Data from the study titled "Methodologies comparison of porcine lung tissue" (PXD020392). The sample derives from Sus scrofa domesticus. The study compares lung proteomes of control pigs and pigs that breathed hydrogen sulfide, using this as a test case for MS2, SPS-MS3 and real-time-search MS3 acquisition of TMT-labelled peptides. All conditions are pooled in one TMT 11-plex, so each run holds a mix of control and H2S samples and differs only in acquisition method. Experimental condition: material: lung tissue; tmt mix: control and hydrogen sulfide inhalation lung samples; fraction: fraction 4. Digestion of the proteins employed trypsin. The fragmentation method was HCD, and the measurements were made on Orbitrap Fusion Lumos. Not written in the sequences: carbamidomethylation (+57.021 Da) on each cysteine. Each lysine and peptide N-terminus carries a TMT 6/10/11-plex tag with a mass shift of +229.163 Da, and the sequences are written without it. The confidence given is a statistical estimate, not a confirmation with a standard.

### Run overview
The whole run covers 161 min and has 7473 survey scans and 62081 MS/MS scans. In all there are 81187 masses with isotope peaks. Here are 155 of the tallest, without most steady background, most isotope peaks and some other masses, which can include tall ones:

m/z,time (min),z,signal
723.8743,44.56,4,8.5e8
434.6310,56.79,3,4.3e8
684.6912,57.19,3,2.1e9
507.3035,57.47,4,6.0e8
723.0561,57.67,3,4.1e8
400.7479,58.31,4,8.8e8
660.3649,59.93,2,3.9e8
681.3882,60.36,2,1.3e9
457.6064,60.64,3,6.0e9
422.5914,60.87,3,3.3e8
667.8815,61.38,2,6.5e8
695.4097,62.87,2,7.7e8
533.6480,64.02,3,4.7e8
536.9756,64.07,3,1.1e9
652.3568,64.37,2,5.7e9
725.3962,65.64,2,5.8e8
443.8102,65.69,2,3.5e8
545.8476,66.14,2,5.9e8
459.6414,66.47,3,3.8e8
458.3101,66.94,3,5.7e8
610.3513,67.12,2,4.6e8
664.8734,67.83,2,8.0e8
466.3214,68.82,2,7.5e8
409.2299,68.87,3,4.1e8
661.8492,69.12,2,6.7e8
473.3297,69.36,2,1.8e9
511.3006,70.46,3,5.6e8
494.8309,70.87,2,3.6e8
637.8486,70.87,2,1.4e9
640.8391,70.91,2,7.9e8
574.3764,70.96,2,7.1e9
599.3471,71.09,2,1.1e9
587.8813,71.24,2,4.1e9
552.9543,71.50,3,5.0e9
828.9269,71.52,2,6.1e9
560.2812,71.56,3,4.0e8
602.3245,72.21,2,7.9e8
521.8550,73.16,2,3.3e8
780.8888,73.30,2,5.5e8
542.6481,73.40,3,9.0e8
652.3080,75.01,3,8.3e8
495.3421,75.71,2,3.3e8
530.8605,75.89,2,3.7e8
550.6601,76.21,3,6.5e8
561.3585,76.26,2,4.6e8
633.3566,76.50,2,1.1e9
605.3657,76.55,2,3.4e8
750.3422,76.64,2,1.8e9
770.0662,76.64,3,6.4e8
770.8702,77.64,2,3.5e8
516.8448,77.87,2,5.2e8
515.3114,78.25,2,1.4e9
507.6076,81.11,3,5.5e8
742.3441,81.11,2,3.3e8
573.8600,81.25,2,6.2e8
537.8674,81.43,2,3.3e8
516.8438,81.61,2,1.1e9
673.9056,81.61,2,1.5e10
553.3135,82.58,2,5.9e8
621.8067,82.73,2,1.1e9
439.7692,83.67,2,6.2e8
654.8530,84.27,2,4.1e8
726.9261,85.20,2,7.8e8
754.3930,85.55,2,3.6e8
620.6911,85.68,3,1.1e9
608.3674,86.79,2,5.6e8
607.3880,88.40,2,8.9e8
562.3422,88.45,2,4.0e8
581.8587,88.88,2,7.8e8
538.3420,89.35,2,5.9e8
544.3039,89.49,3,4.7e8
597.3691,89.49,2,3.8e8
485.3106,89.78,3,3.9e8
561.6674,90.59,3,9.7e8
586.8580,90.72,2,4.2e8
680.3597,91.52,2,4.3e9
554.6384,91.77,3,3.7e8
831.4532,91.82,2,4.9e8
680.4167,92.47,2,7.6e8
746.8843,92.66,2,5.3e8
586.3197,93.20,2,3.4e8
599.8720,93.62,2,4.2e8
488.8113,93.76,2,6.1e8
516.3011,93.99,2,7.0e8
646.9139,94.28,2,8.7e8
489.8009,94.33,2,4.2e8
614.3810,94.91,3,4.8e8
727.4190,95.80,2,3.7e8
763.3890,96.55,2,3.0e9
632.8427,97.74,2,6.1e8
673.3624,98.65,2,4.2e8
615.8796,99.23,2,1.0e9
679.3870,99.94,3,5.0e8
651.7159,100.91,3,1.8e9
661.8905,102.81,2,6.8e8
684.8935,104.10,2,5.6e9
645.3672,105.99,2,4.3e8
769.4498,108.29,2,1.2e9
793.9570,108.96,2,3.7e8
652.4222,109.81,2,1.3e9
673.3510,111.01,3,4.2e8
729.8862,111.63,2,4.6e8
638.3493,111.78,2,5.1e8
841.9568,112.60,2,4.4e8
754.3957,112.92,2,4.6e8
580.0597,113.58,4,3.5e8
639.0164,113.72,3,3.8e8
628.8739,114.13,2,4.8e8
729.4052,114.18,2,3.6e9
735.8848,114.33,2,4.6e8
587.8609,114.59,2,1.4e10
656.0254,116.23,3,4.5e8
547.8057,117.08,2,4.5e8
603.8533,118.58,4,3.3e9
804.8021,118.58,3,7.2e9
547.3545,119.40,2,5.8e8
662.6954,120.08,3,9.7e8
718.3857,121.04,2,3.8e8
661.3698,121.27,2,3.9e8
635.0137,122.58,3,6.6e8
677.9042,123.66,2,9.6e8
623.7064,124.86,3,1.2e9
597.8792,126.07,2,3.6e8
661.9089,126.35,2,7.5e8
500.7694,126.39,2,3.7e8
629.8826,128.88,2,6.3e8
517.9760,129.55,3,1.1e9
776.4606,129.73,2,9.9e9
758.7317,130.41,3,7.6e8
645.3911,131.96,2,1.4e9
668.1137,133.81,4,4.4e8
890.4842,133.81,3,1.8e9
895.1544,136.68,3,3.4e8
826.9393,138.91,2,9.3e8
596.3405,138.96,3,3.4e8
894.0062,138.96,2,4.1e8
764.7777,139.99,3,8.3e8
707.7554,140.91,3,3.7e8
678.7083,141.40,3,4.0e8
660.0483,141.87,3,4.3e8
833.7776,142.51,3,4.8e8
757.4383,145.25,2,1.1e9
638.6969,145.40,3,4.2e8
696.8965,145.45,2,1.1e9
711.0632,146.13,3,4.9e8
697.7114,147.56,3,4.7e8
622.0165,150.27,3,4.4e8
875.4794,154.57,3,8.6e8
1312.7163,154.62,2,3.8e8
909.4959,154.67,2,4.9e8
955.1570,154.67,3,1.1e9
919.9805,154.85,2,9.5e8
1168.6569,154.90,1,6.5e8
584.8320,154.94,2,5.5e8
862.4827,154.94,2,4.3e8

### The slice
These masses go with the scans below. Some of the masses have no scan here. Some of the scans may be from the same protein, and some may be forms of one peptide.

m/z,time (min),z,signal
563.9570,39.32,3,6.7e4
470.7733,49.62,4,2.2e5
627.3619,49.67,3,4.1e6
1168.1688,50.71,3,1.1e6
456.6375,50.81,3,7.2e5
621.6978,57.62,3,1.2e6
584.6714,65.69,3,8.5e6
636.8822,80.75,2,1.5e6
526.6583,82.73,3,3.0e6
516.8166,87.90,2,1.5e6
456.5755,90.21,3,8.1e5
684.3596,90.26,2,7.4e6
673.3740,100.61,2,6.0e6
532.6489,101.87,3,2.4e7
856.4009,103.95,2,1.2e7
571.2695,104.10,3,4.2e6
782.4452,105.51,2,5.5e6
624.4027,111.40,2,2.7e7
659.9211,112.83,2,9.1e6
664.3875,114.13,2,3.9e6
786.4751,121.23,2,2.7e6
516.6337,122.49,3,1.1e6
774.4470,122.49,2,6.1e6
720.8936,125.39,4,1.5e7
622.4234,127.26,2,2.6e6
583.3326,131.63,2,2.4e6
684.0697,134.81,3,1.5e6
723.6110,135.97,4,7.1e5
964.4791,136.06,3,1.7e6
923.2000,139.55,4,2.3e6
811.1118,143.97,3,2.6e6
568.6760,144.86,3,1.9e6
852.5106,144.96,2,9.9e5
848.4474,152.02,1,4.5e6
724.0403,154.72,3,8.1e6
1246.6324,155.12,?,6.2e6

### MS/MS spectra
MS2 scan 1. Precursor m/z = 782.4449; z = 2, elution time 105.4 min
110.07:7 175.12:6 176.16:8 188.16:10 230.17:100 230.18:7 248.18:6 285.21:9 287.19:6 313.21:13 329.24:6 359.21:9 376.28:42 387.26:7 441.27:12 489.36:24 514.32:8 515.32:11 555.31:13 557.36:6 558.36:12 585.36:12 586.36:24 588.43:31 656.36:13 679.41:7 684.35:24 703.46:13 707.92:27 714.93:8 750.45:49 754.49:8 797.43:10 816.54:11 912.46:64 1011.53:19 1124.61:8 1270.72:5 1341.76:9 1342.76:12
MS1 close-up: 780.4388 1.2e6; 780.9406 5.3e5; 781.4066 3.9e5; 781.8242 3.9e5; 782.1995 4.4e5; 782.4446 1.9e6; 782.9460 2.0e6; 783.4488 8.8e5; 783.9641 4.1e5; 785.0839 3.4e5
Fragment assignments:
230.17  intact tag
376.28  y1
441.27  b2-CH4SO
489.36  y2
555.31  b3-CH4SO
588.43  y3
684.35  b4-CH4SO
703.46  y4
750.45  prec-CH4SO++
797.43  b5-CH4SO
816.54  y5
912.46  b6-CH4SO
1011.53  b7-CH4SO
1124.61  b8-CH4SO
ID: M(ox)QNELDVLK - 99%

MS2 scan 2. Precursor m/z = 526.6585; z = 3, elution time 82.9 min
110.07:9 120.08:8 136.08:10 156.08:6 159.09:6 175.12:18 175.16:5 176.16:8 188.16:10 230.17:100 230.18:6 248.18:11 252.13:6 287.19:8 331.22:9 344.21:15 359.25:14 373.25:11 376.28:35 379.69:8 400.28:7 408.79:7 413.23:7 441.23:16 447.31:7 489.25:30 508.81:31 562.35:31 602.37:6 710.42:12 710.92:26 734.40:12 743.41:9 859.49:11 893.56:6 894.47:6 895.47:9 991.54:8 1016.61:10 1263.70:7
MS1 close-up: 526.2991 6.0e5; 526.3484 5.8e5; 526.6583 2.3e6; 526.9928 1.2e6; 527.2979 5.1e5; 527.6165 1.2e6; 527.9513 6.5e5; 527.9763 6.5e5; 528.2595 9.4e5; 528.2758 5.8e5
Fragment assignments:
159.09  W immonium
230.17  intact tag
373.25  b3++
376.28  y1
508.81  b6++
562.35  y2
734.40  y4
991.54  y7
1016.61  b6
ID: KGTVGDWK - 99%

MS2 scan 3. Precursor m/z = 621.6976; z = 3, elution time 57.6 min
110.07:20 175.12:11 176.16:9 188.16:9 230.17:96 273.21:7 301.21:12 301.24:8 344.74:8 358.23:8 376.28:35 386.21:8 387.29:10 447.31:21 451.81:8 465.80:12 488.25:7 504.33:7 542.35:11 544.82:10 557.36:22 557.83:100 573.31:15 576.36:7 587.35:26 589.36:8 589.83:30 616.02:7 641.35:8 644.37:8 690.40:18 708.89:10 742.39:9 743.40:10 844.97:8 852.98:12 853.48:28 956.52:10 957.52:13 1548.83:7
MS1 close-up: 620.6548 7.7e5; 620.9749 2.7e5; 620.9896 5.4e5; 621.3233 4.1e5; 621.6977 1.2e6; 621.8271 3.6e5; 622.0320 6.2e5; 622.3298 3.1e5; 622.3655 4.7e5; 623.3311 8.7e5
Fragment assignments:
230.17  intact tag
344.74  b2++
376.28  y1
447.31  y2
465.80  b4++
576.36  y3
587.35  b6++
616.02  prec-NH3+++
644.37  b7++
690.40  y4
708.89  b8++
ID: TKIEQDNEAK - 99%

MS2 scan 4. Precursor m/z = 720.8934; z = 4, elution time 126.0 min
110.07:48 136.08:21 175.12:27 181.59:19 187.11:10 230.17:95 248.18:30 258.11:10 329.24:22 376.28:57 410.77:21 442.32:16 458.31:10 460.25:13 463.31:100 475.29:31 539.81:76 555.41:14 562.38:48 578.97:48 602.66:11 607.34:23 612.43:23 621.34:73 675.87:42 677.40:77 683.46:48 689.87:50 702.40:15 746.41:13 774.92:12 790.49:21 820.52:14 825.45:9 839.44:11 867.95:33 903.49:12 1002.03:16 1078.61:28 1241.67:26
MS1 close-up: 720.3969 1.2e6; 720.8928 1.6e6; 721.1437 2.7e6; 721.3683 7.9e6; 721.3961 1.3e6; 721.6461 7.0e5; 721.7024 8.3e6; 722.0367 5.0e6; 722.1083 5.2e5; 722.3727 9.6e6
Fragment assignments:
110.07  H immonium
136.08  Y immonium
187.11  internal VS
230.17  intact tag
258.11  internal QE
329.24  b1
376.28  y1
410.77  b6++
442.32  b2
460.25  b10+++
463.31  y2
475.29  b7++
539.81  b8++
555.41  b3
562.38  y3
578.97  b14+++
612.43  b4
621.34  b9++
677.40  y4
683.46  b5
689.87  b10++
746.41  b11++
774.92  b12++
790.49  y5
820.52  b6
839.44  b13++
867.95  b14++
1078.61  b8
1241.67  b9
ID: VILGAHEEYHLGEGVQEIDVSK - 99%

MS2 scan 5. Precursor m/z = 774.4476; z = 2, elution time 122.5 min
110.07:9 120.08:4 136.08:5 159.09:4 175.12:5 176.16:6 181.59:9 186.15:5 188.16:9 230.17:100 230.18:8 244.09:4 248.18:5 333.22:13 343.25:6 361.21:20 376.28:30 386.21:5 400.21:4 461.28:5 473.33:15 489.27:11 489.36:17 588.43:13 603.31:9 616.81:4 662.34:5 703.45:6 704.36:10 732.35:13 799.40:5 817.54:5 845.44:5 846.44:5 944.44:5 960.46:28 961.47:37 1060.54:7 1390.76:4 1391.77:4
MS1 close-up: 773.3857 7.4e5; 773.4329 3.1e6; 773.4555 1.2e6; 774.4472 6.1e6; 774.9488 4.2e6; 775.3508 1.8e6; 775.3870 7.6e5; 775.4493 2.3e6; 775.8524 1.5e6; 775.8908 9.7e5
Against scan 1, the neutral mass is about 15.99 Da lighter. The peaks in common include that scan's y1, y2, y3 and y4.
Fragment assignments:
230.17  intact tag
333.22  a1
361.21  b1
376.28  y1
461.28  a2
489.27  b2
489.36  y2
588.43  y3
603.31  b3
703.45  y4
704.36  a4
732.35  b4
845.44  b5
846.44  b5 13C
960.46  b6
ID: MQNELDVLK - 99%

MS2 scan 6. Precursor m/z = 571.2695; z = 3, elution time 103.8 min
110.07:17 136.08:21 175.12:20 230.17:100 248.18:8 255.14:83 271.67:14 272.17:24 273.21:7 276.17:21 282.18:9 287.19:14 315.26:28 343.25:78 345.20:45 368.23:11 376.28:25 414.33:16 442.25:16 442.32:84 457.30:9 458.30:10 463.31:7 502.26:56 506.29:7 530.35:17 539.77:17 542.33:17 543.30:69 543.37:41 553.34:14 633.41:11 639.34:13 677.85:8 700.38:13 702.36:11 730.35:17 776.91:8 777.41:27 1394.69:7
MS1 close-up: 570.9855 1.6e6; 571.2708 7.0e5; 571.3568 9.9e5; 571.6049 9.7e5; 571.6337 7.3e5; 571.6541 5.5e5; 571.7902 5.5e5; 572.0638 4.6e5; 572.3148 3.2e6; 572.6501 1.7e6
Fragment assignments:
136.08  Y immonium
175.12  y1
230.17  intact tag
276.17  y2
287.19  b1
502.26  y4
542.33  a3
702.36  a4
730.35  b4
ID: GPWCYTTDPETR - 90%

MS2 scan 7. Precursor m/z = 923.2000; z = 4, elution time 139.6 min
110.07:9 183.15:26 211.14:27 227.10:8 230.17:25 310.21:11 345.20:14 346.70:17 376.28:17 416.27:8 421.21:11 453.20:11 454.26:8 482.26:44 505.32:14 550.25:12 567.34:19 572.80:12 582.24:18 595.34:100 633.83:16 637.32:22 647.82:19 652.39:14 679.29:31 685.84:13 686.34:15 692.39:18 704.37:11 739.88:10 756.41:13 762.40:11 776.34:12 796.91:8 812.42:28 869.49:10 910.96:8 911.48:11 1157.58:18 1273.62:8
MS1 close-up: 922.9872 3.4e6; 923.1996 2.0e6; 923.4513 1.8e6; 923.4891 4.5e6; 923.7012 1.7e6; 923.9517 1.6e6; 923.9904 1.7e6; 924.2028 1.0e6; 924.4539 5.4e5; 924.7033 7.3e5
Fragment assignments:
110.07  H immonium
230.17  intact tag
310.21  internal PLV
376.28  y1
416.27  b2
505.32  y2
647.82  b10++
652.39  y3
704.37  b11++
739.88  b12++
756.41  b5
796.91  b14++
812.42  y4
869.49  b6
910.96  b16++
911.48  y5
1157.58  b9
ID: VSPNELCAGHLAGGIDSCQGDSGGPLVCFEK - 90%

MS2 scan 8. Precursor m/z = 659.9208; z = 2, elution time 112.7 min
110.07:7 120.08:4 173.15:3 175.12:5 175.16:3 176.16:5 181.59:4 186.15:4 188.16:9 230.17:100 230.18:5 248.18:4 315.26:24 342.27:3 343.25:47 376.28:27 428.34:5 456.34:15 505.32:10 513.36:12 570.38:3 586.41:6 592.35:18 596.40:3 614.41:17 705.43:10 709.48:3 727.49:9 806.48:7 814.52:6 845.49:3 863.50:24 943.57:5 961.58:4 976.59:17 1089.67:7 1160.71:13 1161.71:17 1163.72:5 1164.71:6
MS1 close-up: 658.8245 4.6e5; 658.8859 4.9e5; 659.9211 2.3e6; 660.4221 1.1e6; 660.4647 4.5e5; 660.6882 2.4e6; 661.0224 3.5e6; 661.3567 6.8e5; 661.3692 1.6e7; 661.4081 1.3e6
Fragment assignments:
230.17  intact tag
315.26  a1
343.25  b1
376.28  y1
428.34  a2
456.34  b2
505.32  y2
513.36  b3
586.41  a4
592.35  y3
596.40  b4-H2O
614.41  b4
705.43  y4
709.48  b5-H2O
727.49  b5
806.48  y5
814.52  b6
845.49  y6-H2O
863.50  y6
943.57  b7
976.59  y7
ID: LIGTLSEK - 99%

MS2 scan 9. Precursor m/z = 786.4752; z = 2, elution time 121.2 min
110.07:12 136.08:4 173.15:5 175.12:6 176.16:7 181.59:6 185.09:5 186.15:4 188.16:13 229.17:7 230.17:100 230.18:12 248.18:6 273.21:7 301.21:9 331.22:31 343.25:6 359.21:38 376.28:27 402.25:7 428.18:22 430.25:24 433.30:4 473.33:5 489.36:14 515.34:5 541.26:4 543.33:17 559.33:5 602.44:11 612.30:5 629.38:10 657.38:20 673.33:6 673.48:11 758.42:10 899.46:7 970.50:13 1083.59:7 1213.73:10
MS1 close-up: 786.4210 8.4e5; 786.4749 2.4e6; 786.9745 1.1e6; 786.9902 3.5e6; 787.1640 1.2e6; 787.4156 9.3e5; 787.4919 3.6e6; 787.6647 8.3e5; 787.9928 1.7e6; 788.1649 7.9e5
Fragment assignments:
230.17  intact tag
331.22  a1
359.21  b1
376.28  y1
428.18  internal PSGAD
489.36  y2
541.26  internal PSGADI
602.44  y3
673.48  y4
899.46  b7
970.50  b8
1083.59  b9
1213.73  y10
ID: EPSGADIALLK - 99%

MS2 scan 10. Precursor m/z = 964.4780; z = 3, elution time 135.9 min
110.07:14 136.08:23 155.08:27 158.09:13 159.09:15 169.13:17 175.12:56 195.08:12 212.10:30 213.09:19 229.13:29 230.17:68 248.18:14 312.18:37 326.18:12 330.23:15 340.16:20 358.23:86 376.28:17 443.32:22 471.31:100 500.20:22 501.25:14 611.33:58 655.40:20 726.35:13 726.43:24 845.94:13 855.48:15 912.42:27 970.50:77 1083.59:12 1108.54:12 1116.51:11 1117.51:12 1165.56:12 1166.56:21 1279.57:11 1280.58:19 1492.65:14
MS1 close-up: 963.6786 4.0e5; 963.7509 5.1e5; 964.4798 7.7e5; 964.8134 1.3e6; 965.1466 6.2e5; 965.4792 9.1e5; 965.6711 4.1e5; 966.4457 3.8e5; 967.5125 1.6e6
Fragment assignments:
110.07  H immonium
155.08  internal GP
158.09  y1-NH3
175.12  y1
230.17  intact tag
312.18  y2
330.23  a1
358.23  b1
443.32  a2
471.31  b2
500.20  internal PSAED
611.33  y5
655.40  b4
726.35  y6
726.43  b5
855.48  b6
912.42  y8
970.50  b7
1083.59  b8
1108.54  y10
1165.56  y11
ID: QIPSAEDLETDAGGLGPVGEDGLEHR - 99%

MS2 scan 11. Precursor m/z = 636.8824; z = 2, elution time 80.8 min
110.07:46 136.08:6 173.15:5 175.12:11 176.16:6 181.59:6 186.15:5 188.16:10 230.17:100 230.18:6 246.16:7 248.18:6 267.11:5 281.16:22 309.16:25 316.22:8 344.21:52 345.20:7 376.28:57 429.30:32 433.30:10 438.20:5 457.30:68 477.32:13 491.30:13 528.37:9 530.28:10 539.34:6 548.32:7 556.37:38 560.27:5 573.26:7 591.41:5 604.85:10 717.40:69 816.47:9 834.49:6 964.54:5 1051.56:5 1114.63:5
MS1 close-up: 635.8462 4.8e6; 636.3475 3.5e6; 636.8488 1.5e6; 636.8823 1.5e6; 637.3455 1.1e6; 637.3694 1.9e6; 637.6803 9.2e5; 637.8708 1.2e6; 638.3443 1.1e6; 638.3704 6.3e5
Fragment assignments:
230.17  intact tag
316.22  a1
344.21  b1
376.28  y1
429.30  a2
457.30  b2
491.30  y2
528.37  a3
539.34  b3-NH3
556.37  b3
717.40  y4
816.47  y5
ID: NLVPEDK - 99%

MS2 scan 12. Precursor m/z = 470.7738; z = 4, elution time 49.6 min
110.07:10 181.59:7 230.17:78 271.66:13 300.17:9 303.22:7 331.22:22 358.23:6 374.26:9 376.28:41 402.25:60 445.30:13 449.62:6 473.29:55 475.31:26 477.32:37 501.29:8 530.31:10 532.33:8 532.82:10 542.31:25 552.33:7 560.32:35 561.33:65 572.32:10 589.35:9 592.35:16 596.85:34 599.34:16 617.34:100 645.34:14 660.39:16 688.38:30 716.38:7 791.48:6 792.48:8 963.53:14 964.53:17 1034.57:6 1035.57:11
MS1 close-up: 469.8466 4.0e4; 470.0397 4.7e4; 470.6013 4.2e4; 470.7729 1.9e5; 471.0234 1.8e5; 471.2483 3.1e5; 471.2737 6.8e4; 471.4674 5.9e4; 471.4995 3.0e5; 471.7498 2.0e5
Fragment assignments:
230.17  intact tag
303.22  a1
331.22  b1
374.26  a2
376.28  y1
402.25  b2
445.30  a3
473.29  b3
475.31  y4++
477.32  y2
530.31  internal GDK
532.33  a4
532.82  y5++
542.31  b4-H2O
552.33  y6-H2O++
560.32  b4
561.33  y6++
589.35  a5
592.35  y3
596.85  y7++
599.34  b5-H2O
617.34  b5
645.34  internal GDKD
660.39  a6
688.38  b6
ID: TAASGAAGDKDTK - 99%

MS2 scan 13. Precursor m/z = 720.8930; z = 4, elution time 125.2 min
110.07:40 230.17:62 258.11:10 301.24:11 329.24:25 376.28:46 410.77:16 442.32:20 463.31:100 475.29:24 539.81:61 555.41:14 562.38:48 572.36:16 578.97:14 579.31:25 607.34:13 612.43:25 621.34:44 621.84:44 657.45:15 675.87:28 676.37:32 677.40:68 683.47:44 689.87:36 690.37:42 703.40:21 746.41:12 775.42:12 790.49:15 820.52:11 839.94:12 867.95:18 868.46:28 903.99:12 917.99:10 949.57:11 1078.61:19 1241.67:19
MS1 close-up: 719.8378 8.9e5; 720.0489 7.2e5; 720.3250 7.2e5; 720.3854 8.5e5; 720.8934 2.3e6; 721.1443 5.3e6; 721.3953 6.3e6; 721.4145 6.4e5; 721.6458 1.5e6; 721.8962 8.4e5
The same precursor as scan 4. Recurring here: that scan's b11++, b14++, b14+++, y1, y2, y3, y4 and y5.
Fragment assignments:
110.07  H immonium
230.17  intact tag
258.11  internal QE
301.24  a1
329.24  b1
376.28  y1
410.77  b6++
442.32  b2
463.31  y2
475.29  b7++
539.81  b8++
555.41  b3
562.38  y3
578.97  b14+++
579.31  b14+++ 13C
612.43  b4
621.34  b9++
621.84  b9++ 13C
677.40  y4
683.47  b5
689.87  b10++
690.37  b10++ 13C
746.41  b11++
790.49  y5
820.52  b6
867.95  b14++
868.46  b14++ 13C
949.57  b7
1078.61  b8
1241.67  b9
ID: VILGAHEEYHLGEGVQEIDVSK - 99%

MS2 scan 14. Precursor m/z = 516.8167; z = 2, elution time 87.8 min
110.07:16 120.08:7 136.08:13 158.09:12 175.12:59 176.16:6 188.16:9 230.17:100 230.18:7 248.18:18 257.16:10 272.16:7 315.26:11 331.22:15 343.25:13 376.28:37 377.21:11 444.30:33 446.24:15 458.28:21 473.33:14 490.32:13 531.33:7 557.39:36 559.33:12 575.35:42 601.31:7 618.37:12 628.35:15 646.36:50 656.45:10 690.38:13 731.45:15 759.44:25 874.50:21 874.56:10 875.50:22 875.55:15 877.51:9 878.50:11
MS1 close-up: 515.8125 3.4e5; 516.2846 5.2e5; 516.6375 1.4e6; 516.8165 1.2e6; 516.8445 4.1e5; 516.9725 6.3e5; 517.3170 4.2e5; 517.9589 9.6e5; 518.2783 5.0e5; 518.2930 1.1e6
Fragment assignments:
158.09  y1-NH3
175.12  y1
230.17  intact tag
257.16  y2-NH3
315.26  a1
343.25  b1
458.28  b2
559.33  b3
575.35  y5
618.37  a4
628.35  b4-H2O
646.36  b4
690.38  y6
731.45  a5
759.44  b5
ID: IDTSLVR - 99%

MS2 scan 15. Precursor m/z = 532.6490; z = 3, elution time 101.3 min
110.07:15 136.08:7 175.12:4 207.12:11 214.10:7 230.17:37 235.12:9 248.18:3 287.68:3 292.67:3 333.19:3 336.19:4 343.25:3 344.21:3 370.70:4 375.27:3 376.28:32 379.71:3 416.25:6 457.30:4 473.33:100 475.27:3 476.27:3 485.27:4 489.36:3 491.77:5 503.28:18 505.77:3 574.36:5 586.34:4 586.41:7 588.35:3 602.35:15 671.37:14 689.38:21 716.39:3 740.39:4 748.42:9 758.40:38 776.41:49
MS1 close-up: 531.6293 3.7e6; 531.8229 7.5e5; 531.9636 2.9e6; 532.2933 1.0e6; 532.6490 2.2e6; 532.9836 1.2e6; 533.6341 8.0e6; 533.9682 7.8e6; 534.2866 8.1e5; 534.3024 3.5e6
Fragment assignments:
110.07  H immonium
207.12  internal PH-CO
230.17  intact tag
235.12  internal PH
376.28  y1
416.25  b1
473.33  y2
485.27  b2-H2O
503.28  b2
505.77  b7++
574.36  a3
586.41  y3
602.35  b3
671.37  b4-H2O
689.38  b4
748.42  a5
758.40  b5-H2O
776.41  b5
ID: WSVSSPHIPK - 99%

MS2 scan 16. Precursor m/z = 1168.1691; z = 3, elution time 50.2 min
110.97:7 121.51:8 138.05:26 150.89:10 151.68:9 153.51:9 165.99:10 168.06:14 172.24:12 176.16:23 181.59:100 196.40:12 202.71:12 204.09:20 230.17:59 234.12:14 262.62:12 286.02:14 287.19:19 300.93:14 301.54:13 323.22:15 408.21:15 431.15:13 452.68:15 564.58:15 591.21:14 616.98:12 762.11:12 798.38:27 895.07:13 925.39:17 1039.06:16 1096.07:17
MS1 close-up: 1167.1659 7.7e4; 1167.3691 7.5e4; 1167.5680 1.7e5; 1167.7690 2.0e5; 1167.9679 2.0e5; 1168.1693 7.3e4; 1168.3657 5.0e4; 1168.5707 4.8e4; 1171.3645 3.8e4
Fragment assignments: no ion series assigned
ID: none found

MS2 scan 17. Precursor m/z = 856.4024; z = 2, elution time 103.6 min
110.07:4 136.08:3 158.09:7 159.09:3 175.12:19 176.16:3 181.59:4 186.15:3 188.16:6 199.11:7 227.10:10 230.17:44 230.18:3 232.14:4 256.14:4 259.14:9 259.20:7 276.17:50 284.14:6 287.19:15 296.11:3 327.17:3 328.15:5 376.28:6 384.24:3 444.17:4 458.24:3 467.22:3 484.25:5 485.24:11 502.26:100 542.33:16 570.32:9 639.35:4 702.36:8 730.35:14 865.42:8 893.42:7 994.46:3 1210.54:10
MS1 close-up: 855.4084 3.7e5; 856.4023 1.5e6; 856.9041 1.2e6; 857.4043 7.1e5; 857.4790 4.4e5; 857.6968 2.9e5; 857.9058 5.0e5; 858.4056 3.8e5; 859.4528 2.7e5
Same neutral mass as scan 6, in a different charge state and at about the same time. The peaks in common include scan 6's b1, b4, y1, y2 and y4.
Fragment assignments:
136.08  Y immonium
158.09  y1-NH3
159.09  W immonium
175.12  y1
199.11  internal PE-CO
227.10  internal PE
230.17  intact tag
256.14  internal PW-CO
259.14  y2-NH3
259.20  a1
276.17  y2
284.14  internal PW
287.19  b1
328.15  internal PET
384.24  b2
444.17  internal PWC
484.25  y4-H2O
485.24  y4-NH3
502.26  y4
542.33  a3
570.32  b3
702.36  a4
730.35  b4
865.42  a5
893.42  b5
994.46  b6
1210.54  b8
ID: GPWCYTTDPETR - 99%

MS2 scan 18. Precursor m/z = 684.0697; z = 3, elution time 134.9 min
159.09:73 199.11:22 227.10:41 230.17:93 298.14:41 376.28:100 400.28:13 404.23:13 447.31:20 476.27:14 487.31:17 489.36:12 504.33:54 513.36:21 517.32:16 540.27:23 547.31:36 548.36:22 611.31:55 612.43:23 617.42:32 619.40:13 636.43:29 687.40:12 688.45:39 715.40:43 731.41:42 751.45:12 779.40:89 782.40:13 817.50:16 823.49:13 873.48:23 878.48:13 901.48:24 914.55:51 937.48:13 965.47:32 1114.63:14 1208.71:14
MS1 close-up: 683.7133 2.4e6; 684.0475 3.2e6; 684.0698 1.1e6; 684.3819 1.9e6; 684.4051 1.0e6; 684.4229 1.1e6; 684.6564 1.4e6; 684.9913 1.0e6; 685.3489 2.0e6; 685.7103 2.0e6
Fragment assignments:
230.17  intact tag
376.28  y1
400.28  b2
447.31  y2
513.36  b3
548.36  y3
612.43  b4
619.40  y4
823.49  y6
1114.63  b10
ID: VAIVTGGTEGIGFATAK - 99%
Probable second peptide in the scan: M(ox)YAPAWVAPEALQK, 3+, precursor 683.71. Ions: y2 504.33, b2 540.27, b3 611.31, y3 617.42, y4 688.45, b5 779.40, y5 817.50, y6 914.55, b6 965.47

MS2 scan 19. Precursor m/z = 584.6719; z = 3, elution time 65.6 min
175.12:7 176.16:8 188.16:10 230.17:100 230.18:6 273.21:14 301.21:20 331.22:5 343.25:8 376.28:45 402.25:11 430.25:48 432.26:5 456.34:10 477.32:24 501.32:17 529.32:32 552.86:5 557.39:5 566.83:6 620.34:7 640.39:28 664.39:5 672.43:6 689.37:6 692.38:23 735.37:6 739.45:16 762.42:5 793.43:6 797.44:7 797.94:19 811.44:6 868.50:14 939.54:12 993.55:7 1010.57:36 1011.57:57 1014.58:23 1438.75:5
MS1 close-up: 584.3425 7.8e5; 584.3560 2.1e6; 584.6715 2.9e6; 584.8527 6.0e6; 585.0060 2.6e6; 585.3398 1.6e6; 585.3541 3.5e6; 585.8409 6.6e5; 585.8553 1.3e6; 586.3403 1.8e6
Fragment assignments:
230.17  intact tag
331.22  b1
376.28  y1
432.26  b2
566.83  b6++
620.34  y3
735.37  y4
ID: TTLKDDEDK - 90%

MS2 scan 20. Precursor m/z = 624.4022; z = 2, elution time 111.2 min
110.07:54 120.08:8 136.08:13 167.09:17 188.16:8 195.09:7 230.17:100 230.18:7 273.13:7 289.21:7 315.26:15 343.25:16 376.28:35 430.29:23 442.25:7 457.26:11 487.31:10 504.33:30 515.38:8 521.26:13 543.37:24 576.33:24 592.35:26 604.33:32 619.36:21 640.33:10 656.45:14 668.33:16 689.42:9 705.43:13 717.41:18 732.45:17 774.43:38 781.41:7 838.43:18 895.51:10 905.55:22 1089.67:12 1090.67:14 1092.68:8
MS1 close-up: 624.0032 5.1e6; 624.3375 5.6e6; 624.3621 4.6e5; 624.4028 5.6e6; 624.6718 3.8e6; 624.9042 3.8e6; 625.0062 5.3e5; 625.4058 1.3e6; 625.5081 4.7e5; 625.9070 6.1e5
Fragment assignments:
230.17  intact tag
315.26  a1
343.25  b1
376.28  y1
430.29  b2
487.31  y2-H2O
515.38  a3
543.37  b3
592.35  y3
656.45  b4
705.43  y4
905.55  y6
ID: ISLISEK - 60%; else ISLLSEK - 35%
Mass alone cannot separate the I and L versions.
Probable second peptide in the scan: SM(ox)GFIGHYLDQK, 3+, precursor 624.00. Ions: y2 504.33, b3 521.26, y3 619.36, b4 668.33, y4 732.45, b5 781.41, b6 838.43, y5 895.51

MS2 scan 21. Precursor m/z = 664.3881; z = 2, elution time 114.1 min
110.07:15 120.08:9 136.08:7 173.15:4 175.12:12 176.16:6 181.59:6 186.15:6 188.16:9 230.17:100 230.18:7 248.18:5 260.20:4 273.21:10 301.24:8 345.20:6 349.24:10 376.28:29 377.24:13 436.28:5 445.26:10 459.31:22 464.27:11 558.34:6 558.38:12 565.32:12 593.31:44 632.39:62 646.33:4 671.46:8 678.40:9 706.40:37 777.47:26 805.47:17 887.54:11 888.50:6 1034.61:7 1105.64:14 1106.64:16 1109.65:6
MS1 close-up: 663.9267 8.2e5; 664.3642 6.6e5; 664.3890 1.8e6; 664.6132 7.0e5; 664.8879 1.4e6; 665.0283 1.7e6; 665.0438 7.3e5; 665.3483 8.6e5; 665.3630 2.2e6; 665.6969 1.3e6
Fragment assignments:
120.08  F immonium
230.17  intact tag
349.24  a1
376.28  y1
377.24  b1
436.28  a2
459.31  y2-CH4SO
464.27  b2
558.38  y3-CH4SO
565.32  a3
593.31  b3
632.39  prec-CH4SO++
671.46  y4-CH4SO
678.40  a4
706.40  b4
777.47  a5
805.47  b5
887.54  y6-CH4SO
888.50  b6-CH4SO
ID: FSELVM(ox)K - 99%

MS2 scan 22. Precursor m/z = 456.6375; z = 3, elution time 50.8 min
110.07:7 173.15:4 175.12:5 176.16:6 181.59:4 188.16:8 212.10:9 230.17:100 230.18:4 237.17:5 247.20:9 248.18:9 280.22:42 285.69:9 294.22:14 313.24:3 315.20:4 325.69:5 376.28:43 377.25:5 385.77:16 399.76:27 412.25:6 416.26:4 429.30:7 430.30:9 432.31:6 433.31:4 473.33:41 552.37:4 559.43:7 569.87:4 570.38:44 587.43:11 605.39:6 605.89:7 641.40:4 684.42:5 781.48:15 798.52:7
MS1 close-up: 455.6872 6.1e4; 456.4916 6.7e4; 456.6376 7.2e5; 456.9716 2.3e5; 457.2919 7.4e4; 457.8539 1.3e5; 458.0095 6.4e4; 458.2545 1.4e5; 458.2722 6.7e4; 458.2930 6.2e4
Fragment assignments:
212.10  internal PGG
230.17  intact tag
237.17  y2++
285.69  y3++
294.22  b1++
376.28  y1
399.76  b4++
473.33  y2
552.37  y3-H2O
559.43  a1
570.38  y3
587.43  b1
684.42  y5
781.48  y6
798.52  b4
ID: KPGGPPK - 95%

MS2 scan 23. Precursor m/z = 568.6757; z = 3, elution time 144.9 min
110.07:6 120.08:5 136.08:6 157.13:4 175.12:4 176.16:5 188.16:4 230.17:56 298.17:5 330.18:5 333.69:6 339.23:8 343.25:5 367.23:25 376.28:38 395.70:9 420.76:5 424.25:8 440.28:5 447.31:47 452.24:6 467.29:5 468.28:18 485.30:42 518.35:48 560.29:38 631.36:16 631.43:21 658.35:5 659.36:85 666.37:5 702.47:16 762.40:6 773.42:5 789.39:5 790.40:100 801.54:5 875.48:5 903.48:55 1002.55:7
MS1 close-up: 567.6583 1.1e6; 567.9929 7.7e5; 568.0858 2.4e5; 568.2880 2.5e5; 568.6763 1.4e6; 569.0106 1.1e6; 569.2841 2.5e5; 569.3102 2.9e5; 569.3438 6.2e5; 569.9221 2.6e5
Fragment assignments:
230.17  intact tag
376.28  y1
447.31  y2
518.35  y3
560.29  b3
631.36  a4
631.43  y4
659.36  b4
702.47  y5
762.40  a5
790.40  b5
801.54  y6
875.48  a6
903.48  b6
1002.55  b7
ID: DTNVMLVALAAK - 99%

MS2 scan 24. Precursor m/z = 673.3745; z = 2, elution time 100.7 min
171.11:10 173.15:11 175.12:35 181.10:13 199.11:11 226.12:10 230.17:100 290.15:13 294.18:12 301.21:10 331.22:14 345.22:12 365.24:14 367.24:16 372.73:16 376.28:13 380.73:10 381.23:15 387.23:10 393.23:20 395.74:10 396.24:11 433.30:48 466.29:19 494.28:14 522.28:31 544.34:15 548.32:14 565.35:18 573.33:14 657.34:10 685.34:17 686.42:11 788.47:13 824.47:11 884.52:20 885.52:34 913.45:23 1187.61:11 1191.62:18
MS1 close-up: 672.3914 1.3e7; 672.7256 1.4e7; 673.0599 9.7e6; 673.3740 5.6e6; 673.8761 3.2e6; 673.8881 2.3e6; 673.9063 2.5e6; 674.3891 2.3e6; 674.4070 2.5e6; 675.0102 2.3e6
Fragment assignments:
230.17  intact tag
365.24  a1
376.28  y1
393.23  b1
433.30  y2
494.28  a2
522.28  b2
548.32  y3
657.34  a3
685.34  b3
824.47  y5
913.45  b5
ID: YEYLDGK - 99%

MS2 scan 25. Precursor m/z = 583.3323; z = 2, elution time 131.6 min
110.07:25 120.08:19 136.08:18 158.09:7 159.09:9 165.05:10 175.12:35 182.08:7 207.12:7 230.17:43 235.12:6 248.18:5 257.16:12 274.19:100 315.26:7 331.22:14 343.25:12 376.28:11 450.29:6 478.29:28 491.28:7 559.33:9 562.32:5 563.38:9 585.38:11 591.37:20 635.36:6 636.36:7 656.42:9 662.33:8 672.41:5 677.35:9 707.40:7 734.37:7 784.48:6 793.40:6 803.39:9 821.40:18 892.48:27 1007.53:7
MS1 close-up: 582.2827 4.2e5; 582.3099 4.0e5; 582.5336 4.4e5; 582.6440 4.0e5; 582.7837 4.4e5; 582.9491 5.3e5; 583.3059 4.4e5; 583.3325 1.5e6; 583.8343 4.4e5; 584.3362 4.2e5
Fragment assignments:
120.08  F immonium
158.09  y1-NH3
159.09  W immonium
175.12  y1
230.17  intact tag
257.16  y2-NH3
274.19  y2
331.22  b1
450.29  a2
478.29  b2
563.38  a3
591.37  b3
892.48  b5
ID: TFIWDVR - 99%

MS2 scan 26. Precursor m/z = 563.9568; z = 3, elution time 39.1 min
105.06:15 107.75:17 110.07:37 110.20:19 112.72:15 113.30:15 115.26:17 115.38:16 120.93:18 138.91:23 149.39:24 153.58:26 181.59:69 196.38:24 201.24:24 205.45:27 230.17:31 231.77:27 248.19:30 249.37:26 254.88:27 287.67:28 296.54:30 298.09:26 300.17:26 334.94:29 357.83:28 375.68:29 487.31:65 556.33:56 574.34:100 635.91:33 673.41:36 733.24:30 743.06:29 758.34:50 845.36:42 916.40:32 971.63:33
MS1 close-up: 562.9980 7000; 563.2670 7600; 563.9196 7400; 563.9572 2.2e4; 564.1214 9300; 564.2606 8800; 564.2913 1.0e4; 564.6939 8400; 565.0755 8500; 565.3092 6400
Fragment assignments:
110.07  H immonium
230.17  intact tag
487.31  b3
556.33  b4-H2O
574.34  b4
673.41  b5
758.34  y6
845.36  y7
916.40  y8
ID: GTVSVTASGHTCQR - 90%

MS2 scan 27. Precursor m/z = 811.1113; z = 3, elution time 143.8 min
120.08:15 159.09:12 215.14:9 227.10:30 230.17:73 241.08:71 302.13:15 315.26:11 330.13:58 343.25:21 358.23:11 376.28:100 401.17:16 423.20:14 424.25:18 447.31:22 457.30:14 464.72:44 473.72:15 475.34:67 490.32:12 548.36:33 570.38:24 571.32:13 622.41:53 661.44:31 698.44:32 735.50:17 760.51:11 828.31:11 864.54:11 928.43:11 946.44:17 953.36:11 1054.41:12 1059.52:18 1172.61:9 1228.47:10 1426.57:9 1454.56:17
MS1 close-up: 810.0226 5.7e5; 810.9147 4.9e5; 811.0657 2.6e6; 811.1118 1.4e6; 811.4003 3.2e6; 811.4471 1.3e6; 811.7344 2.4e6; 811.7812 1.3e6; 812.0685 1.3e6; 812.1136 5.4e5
Fragment assignments:
120.08  F immonium
159.09  W immonium
230.17  intact tag
376.28  y1
423.20  b6++
424.25  b2
447.31  y2
464.72  b7-H2O++
473.72  b7++
548.36  y3
571.32  b3
661.44  y4
760.51  y5
928.43  b7-H2O
946.44  b7
1059.52  b8
1172.61  b9
ID: GHFCGGTLISPEWVLTAK - 99%

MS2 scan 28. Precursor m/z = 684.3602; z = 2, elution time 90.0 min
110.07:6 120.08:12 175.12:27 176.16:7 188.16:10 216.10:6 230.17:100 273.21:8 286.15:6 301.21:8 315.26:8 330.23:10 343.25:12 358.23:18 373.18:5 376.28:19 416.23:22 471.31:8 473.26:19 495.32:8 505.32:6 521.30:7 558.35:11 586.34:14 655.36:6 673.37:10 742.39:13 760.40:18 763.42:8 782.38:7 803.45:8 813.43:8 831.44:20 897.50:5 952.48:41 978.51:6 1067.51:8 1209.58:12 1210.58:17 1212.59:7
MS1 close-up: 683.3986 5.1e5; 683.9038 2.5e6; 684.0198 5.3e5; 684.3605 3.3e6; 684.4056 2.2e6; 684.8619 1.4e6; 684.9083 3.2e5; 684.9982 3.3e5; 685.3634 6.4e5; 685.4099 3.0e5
Fragment assignments:
120.08  F immonium
175.12  y1
216.10  internal SQ
230.17  intact tag
273.21  a1
286.15  y2-NH3
301.21  b1
373.18  y3-NH3
416.23  b2
473.26  b3
558.35  a4
586.34  b4
655.36  b5-H2O
673.37  b5
742.39  b6-H2O
760.40  b6
782.38  y7
803.45  a7
813.43  b7-H2O
831.44  b7
952.48  y9
978.51  b8
1067.51  y10
ID: ADGISSAFSQR - 99%

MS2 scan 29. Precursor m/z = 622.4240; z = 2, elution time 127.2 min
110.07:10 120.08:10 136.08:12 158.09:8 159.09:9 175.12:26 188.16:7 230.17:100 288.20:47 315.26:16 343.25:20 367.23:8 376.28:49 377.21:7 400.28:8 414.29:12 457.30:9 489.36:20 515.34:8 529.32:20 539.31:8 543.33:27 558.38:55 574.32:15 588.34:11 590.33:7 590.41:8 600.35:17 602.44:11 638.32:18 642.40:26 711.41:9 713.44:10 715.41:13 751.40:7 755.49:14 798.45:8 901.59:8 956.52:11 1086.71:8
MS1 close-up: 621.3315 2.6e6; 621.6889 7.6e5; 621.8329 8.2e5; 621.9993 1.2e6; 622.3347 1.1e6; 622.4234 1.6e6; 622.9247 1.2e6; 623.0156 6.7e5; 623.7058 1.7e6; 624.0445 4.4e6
Fragment assignments:
230.17  intact tag
315.26  a1
343.25  b1
376.28  y1
414.29  b2
489.36  y2
515.34  a3
543.33  b3
602.44  y3
642.40  b4
755.49  b5
901.59  y6
ID: LAEVILK - 95%
Probable second peptide in the scan: LADALQDLR, 2+, precursor 622.36. Ions: y1 175.12, y2 288.20, b3 529.32, b4 600.35, b5 713.44, y6 715.41, b7 956.52

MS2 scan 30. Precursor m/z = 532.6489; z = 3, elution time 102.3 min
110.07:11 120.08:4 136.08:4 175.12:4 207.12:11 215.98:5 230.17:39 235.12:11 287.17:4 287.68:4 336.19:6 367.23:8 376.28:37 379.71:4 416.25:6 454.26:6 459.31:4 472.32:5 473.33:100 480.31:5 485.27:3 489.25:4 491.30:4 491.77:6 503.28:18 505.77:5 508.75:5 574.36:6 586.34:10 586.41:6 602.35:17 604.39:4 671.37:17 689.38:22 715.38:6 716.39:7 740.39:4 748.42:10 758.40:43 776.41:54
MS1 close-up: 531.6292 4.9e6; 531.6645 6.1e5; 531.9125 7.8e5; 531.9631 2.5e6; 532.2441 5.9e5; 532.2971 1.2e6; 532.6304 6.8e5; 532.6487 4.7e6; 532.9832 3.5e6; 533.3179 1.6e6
The same precursor as scan 15. Recurring here: scan 15's b2, b3, b4, b5, b7++, y1, y2 and y3.
Fragment assignments:
110.07  H immonium
207.12  internal PH-CO
230.17  intact tag
235.12  internal PH
376.28  y1
416.25  b1
473.33  y2
485.27  b2-H2O
503.28  b2
505.77  b7++
574.36  a3
586.41  y3
602.35  b3
671.37  b4-H2O
689.38  b4
748.42  a5
758.40  b5-H2O
776.41  b5
ID: WSVSSPHIPK - 99%

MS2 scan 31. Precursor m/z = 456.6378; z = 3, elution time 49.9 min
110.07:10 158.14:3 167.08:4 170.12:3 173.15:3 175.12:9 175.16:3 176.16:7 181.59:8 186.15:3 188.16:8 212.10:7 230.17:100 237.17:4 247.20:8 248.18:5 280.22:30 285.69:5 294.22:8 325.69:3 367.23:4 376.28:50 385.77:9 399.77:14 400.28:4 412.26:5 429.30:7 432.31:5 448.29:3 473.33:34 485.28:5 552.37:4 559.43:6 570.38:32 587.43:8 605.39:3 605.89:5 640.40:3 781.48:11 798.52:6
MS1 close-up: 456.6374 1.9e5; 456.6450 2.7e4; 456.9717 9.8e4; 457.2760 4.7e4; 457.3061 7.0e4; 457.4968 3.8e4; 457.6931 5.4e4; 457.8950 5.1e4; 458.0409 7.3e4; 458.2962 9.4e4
The same precursor as scan 22. Recurring here: that scan's b4, b4++, y1, y2, y2++, y3, y3++ and y6.
Fragment assignments:
212.10  internal PGG
230.17  intact tag
237.17  y2++
285.69  y3++
294.22  b1++
376.28  y1
399.77  b4++
448.29  b5++
473.33  y2
552.37  y3-H2O
559.43  a1
570.38  y3
587.43  b1
781.48  y6
798.52  b4
ID: KPGGPPK - 90%

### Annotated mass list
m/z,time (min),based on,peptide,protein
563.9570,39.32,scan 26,GTVSVTASGHTCQR,PLG
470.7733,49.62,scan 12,TAASGAAGDKDTK,CKAP5
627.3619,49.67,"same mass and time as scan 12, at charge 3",TAASGAAGDKDTK,CKAP5
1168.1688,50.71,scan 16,unassigned,-
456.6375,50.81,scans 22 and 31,KPGGPPK,CKAP5
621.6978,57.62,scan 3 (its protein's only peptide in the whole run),TKIEQDNEAK,LACTB (rests on one peptide)
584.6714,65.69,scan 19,TTLKDDEDK,CKAP5
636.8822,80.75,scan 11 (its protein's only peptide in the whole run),NLVPEDK,SLC39A10 (rests on one peptide)
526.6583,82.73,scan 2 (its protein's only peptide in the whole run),KGTVGDWK,Sulfotransferase (A0A8D1PZR9) (rests on one peptide)
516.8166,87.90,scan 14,IDTSLVR,CDCP1
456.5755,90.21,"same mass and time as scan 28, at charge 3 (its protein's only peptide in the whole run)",ADGISSAFSQR,Integrin alpha-4 (A0A8D1GNJ6) (rests on one peptide)
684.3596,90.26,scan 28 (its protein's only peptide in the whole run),ADGISSAFSQR,Integrin alpha-4 (A0A8D1GNJ6) (rests on one peptide)
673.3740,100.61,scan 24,YEYLDGK,a variant or close relative of PLG
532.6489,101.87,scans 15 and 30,WSVSSPHIPK,PLG
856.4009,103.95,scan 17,GPWCYTTDPETR,PLG
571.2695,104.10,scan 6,GPWCYTTDPETR,PLG
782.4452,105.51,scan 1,M(ox)QNELDVLK,IKBIP
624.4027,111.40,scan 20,ISLISEK (I or L uncertain),IKBIP
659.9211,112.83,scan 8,LIGTLSEK,CKAP5
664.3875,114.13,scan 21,FSELVM(ox)K,CKAP5
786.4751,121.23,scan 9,EPSGADIALLK,a variant or close relative of PLG
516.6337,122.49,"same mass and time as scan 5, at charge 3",MQNELDVLK,IKBIP
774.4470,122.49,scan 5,MQNELDVLK,IKBIP
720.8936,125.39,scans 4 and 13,VILGAHEEYHLGEGVQEIDVSK,PLG
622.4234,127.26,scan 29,LAEVILK,HDAC7
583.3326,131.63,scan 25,TFIWDVR,CDCP1
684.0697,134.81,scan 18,VAIVTGGTEGIGFATAK,Polyprenol dehydrogenase (A0A8D1SUH0)
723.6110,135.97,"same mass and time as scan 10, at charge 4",QIPSAEDLETDAGGLGPVGEDGLEHR,HDAC7
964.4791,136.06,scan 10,QIPSAEDLETDAGGLGPVGEDGLEHR,HDAC7
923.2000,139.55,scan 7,VSPNELCAGHLAGGIDSCQGDSGGPLVCFEK,PLG
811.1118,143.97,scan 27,GHFCGGTLISPEWVLTAK,PLG
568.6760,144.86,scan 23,DTNVMLVALAAK,CKAP5
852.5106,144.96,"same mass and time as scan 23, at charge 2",DTNVMLVALAAK,CKAP5
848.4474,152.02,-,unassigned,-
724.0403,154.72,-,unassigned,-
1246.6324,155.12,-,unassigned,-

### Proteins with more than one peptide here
- Scans 1, 5 and 20: 2 peptides of IKBKB interacting protein (IKBIP, A0A8D1S598). These scans cover residues 92-98 and 336-344 of its 376 residues.
- Scans 4, 6, 7, 9, 13, 15, 17, 24, 26, 27 and 30: 8 peptides of Plasminogen (PLG, P06867) or of its close relatives.
- Scans 8, 12, 19, 21, 22, 23 and 31: 6 peptides of Cytoskeleton-associated protein 5 (CKAP5, A0A4X1VSC5). These scans cover residues 331-342, 521-533, 550-556, 1148-1156, 1404-1411 and 1713-1719 of its 2041 residues.
- Scans 10 and 29: 2 peptides of Histone deacetylase (HDAC7, A0A0B8RVV1). These scans cover residues 78-84 and 350-375 of its 900 residues.
- Scans 14 and 25: 2 peptides of CUB domain containing protein 1 (CDCP1, A0A8D1U2A0). These scans cover residues 125-131 and 168-174 of its 838 residues.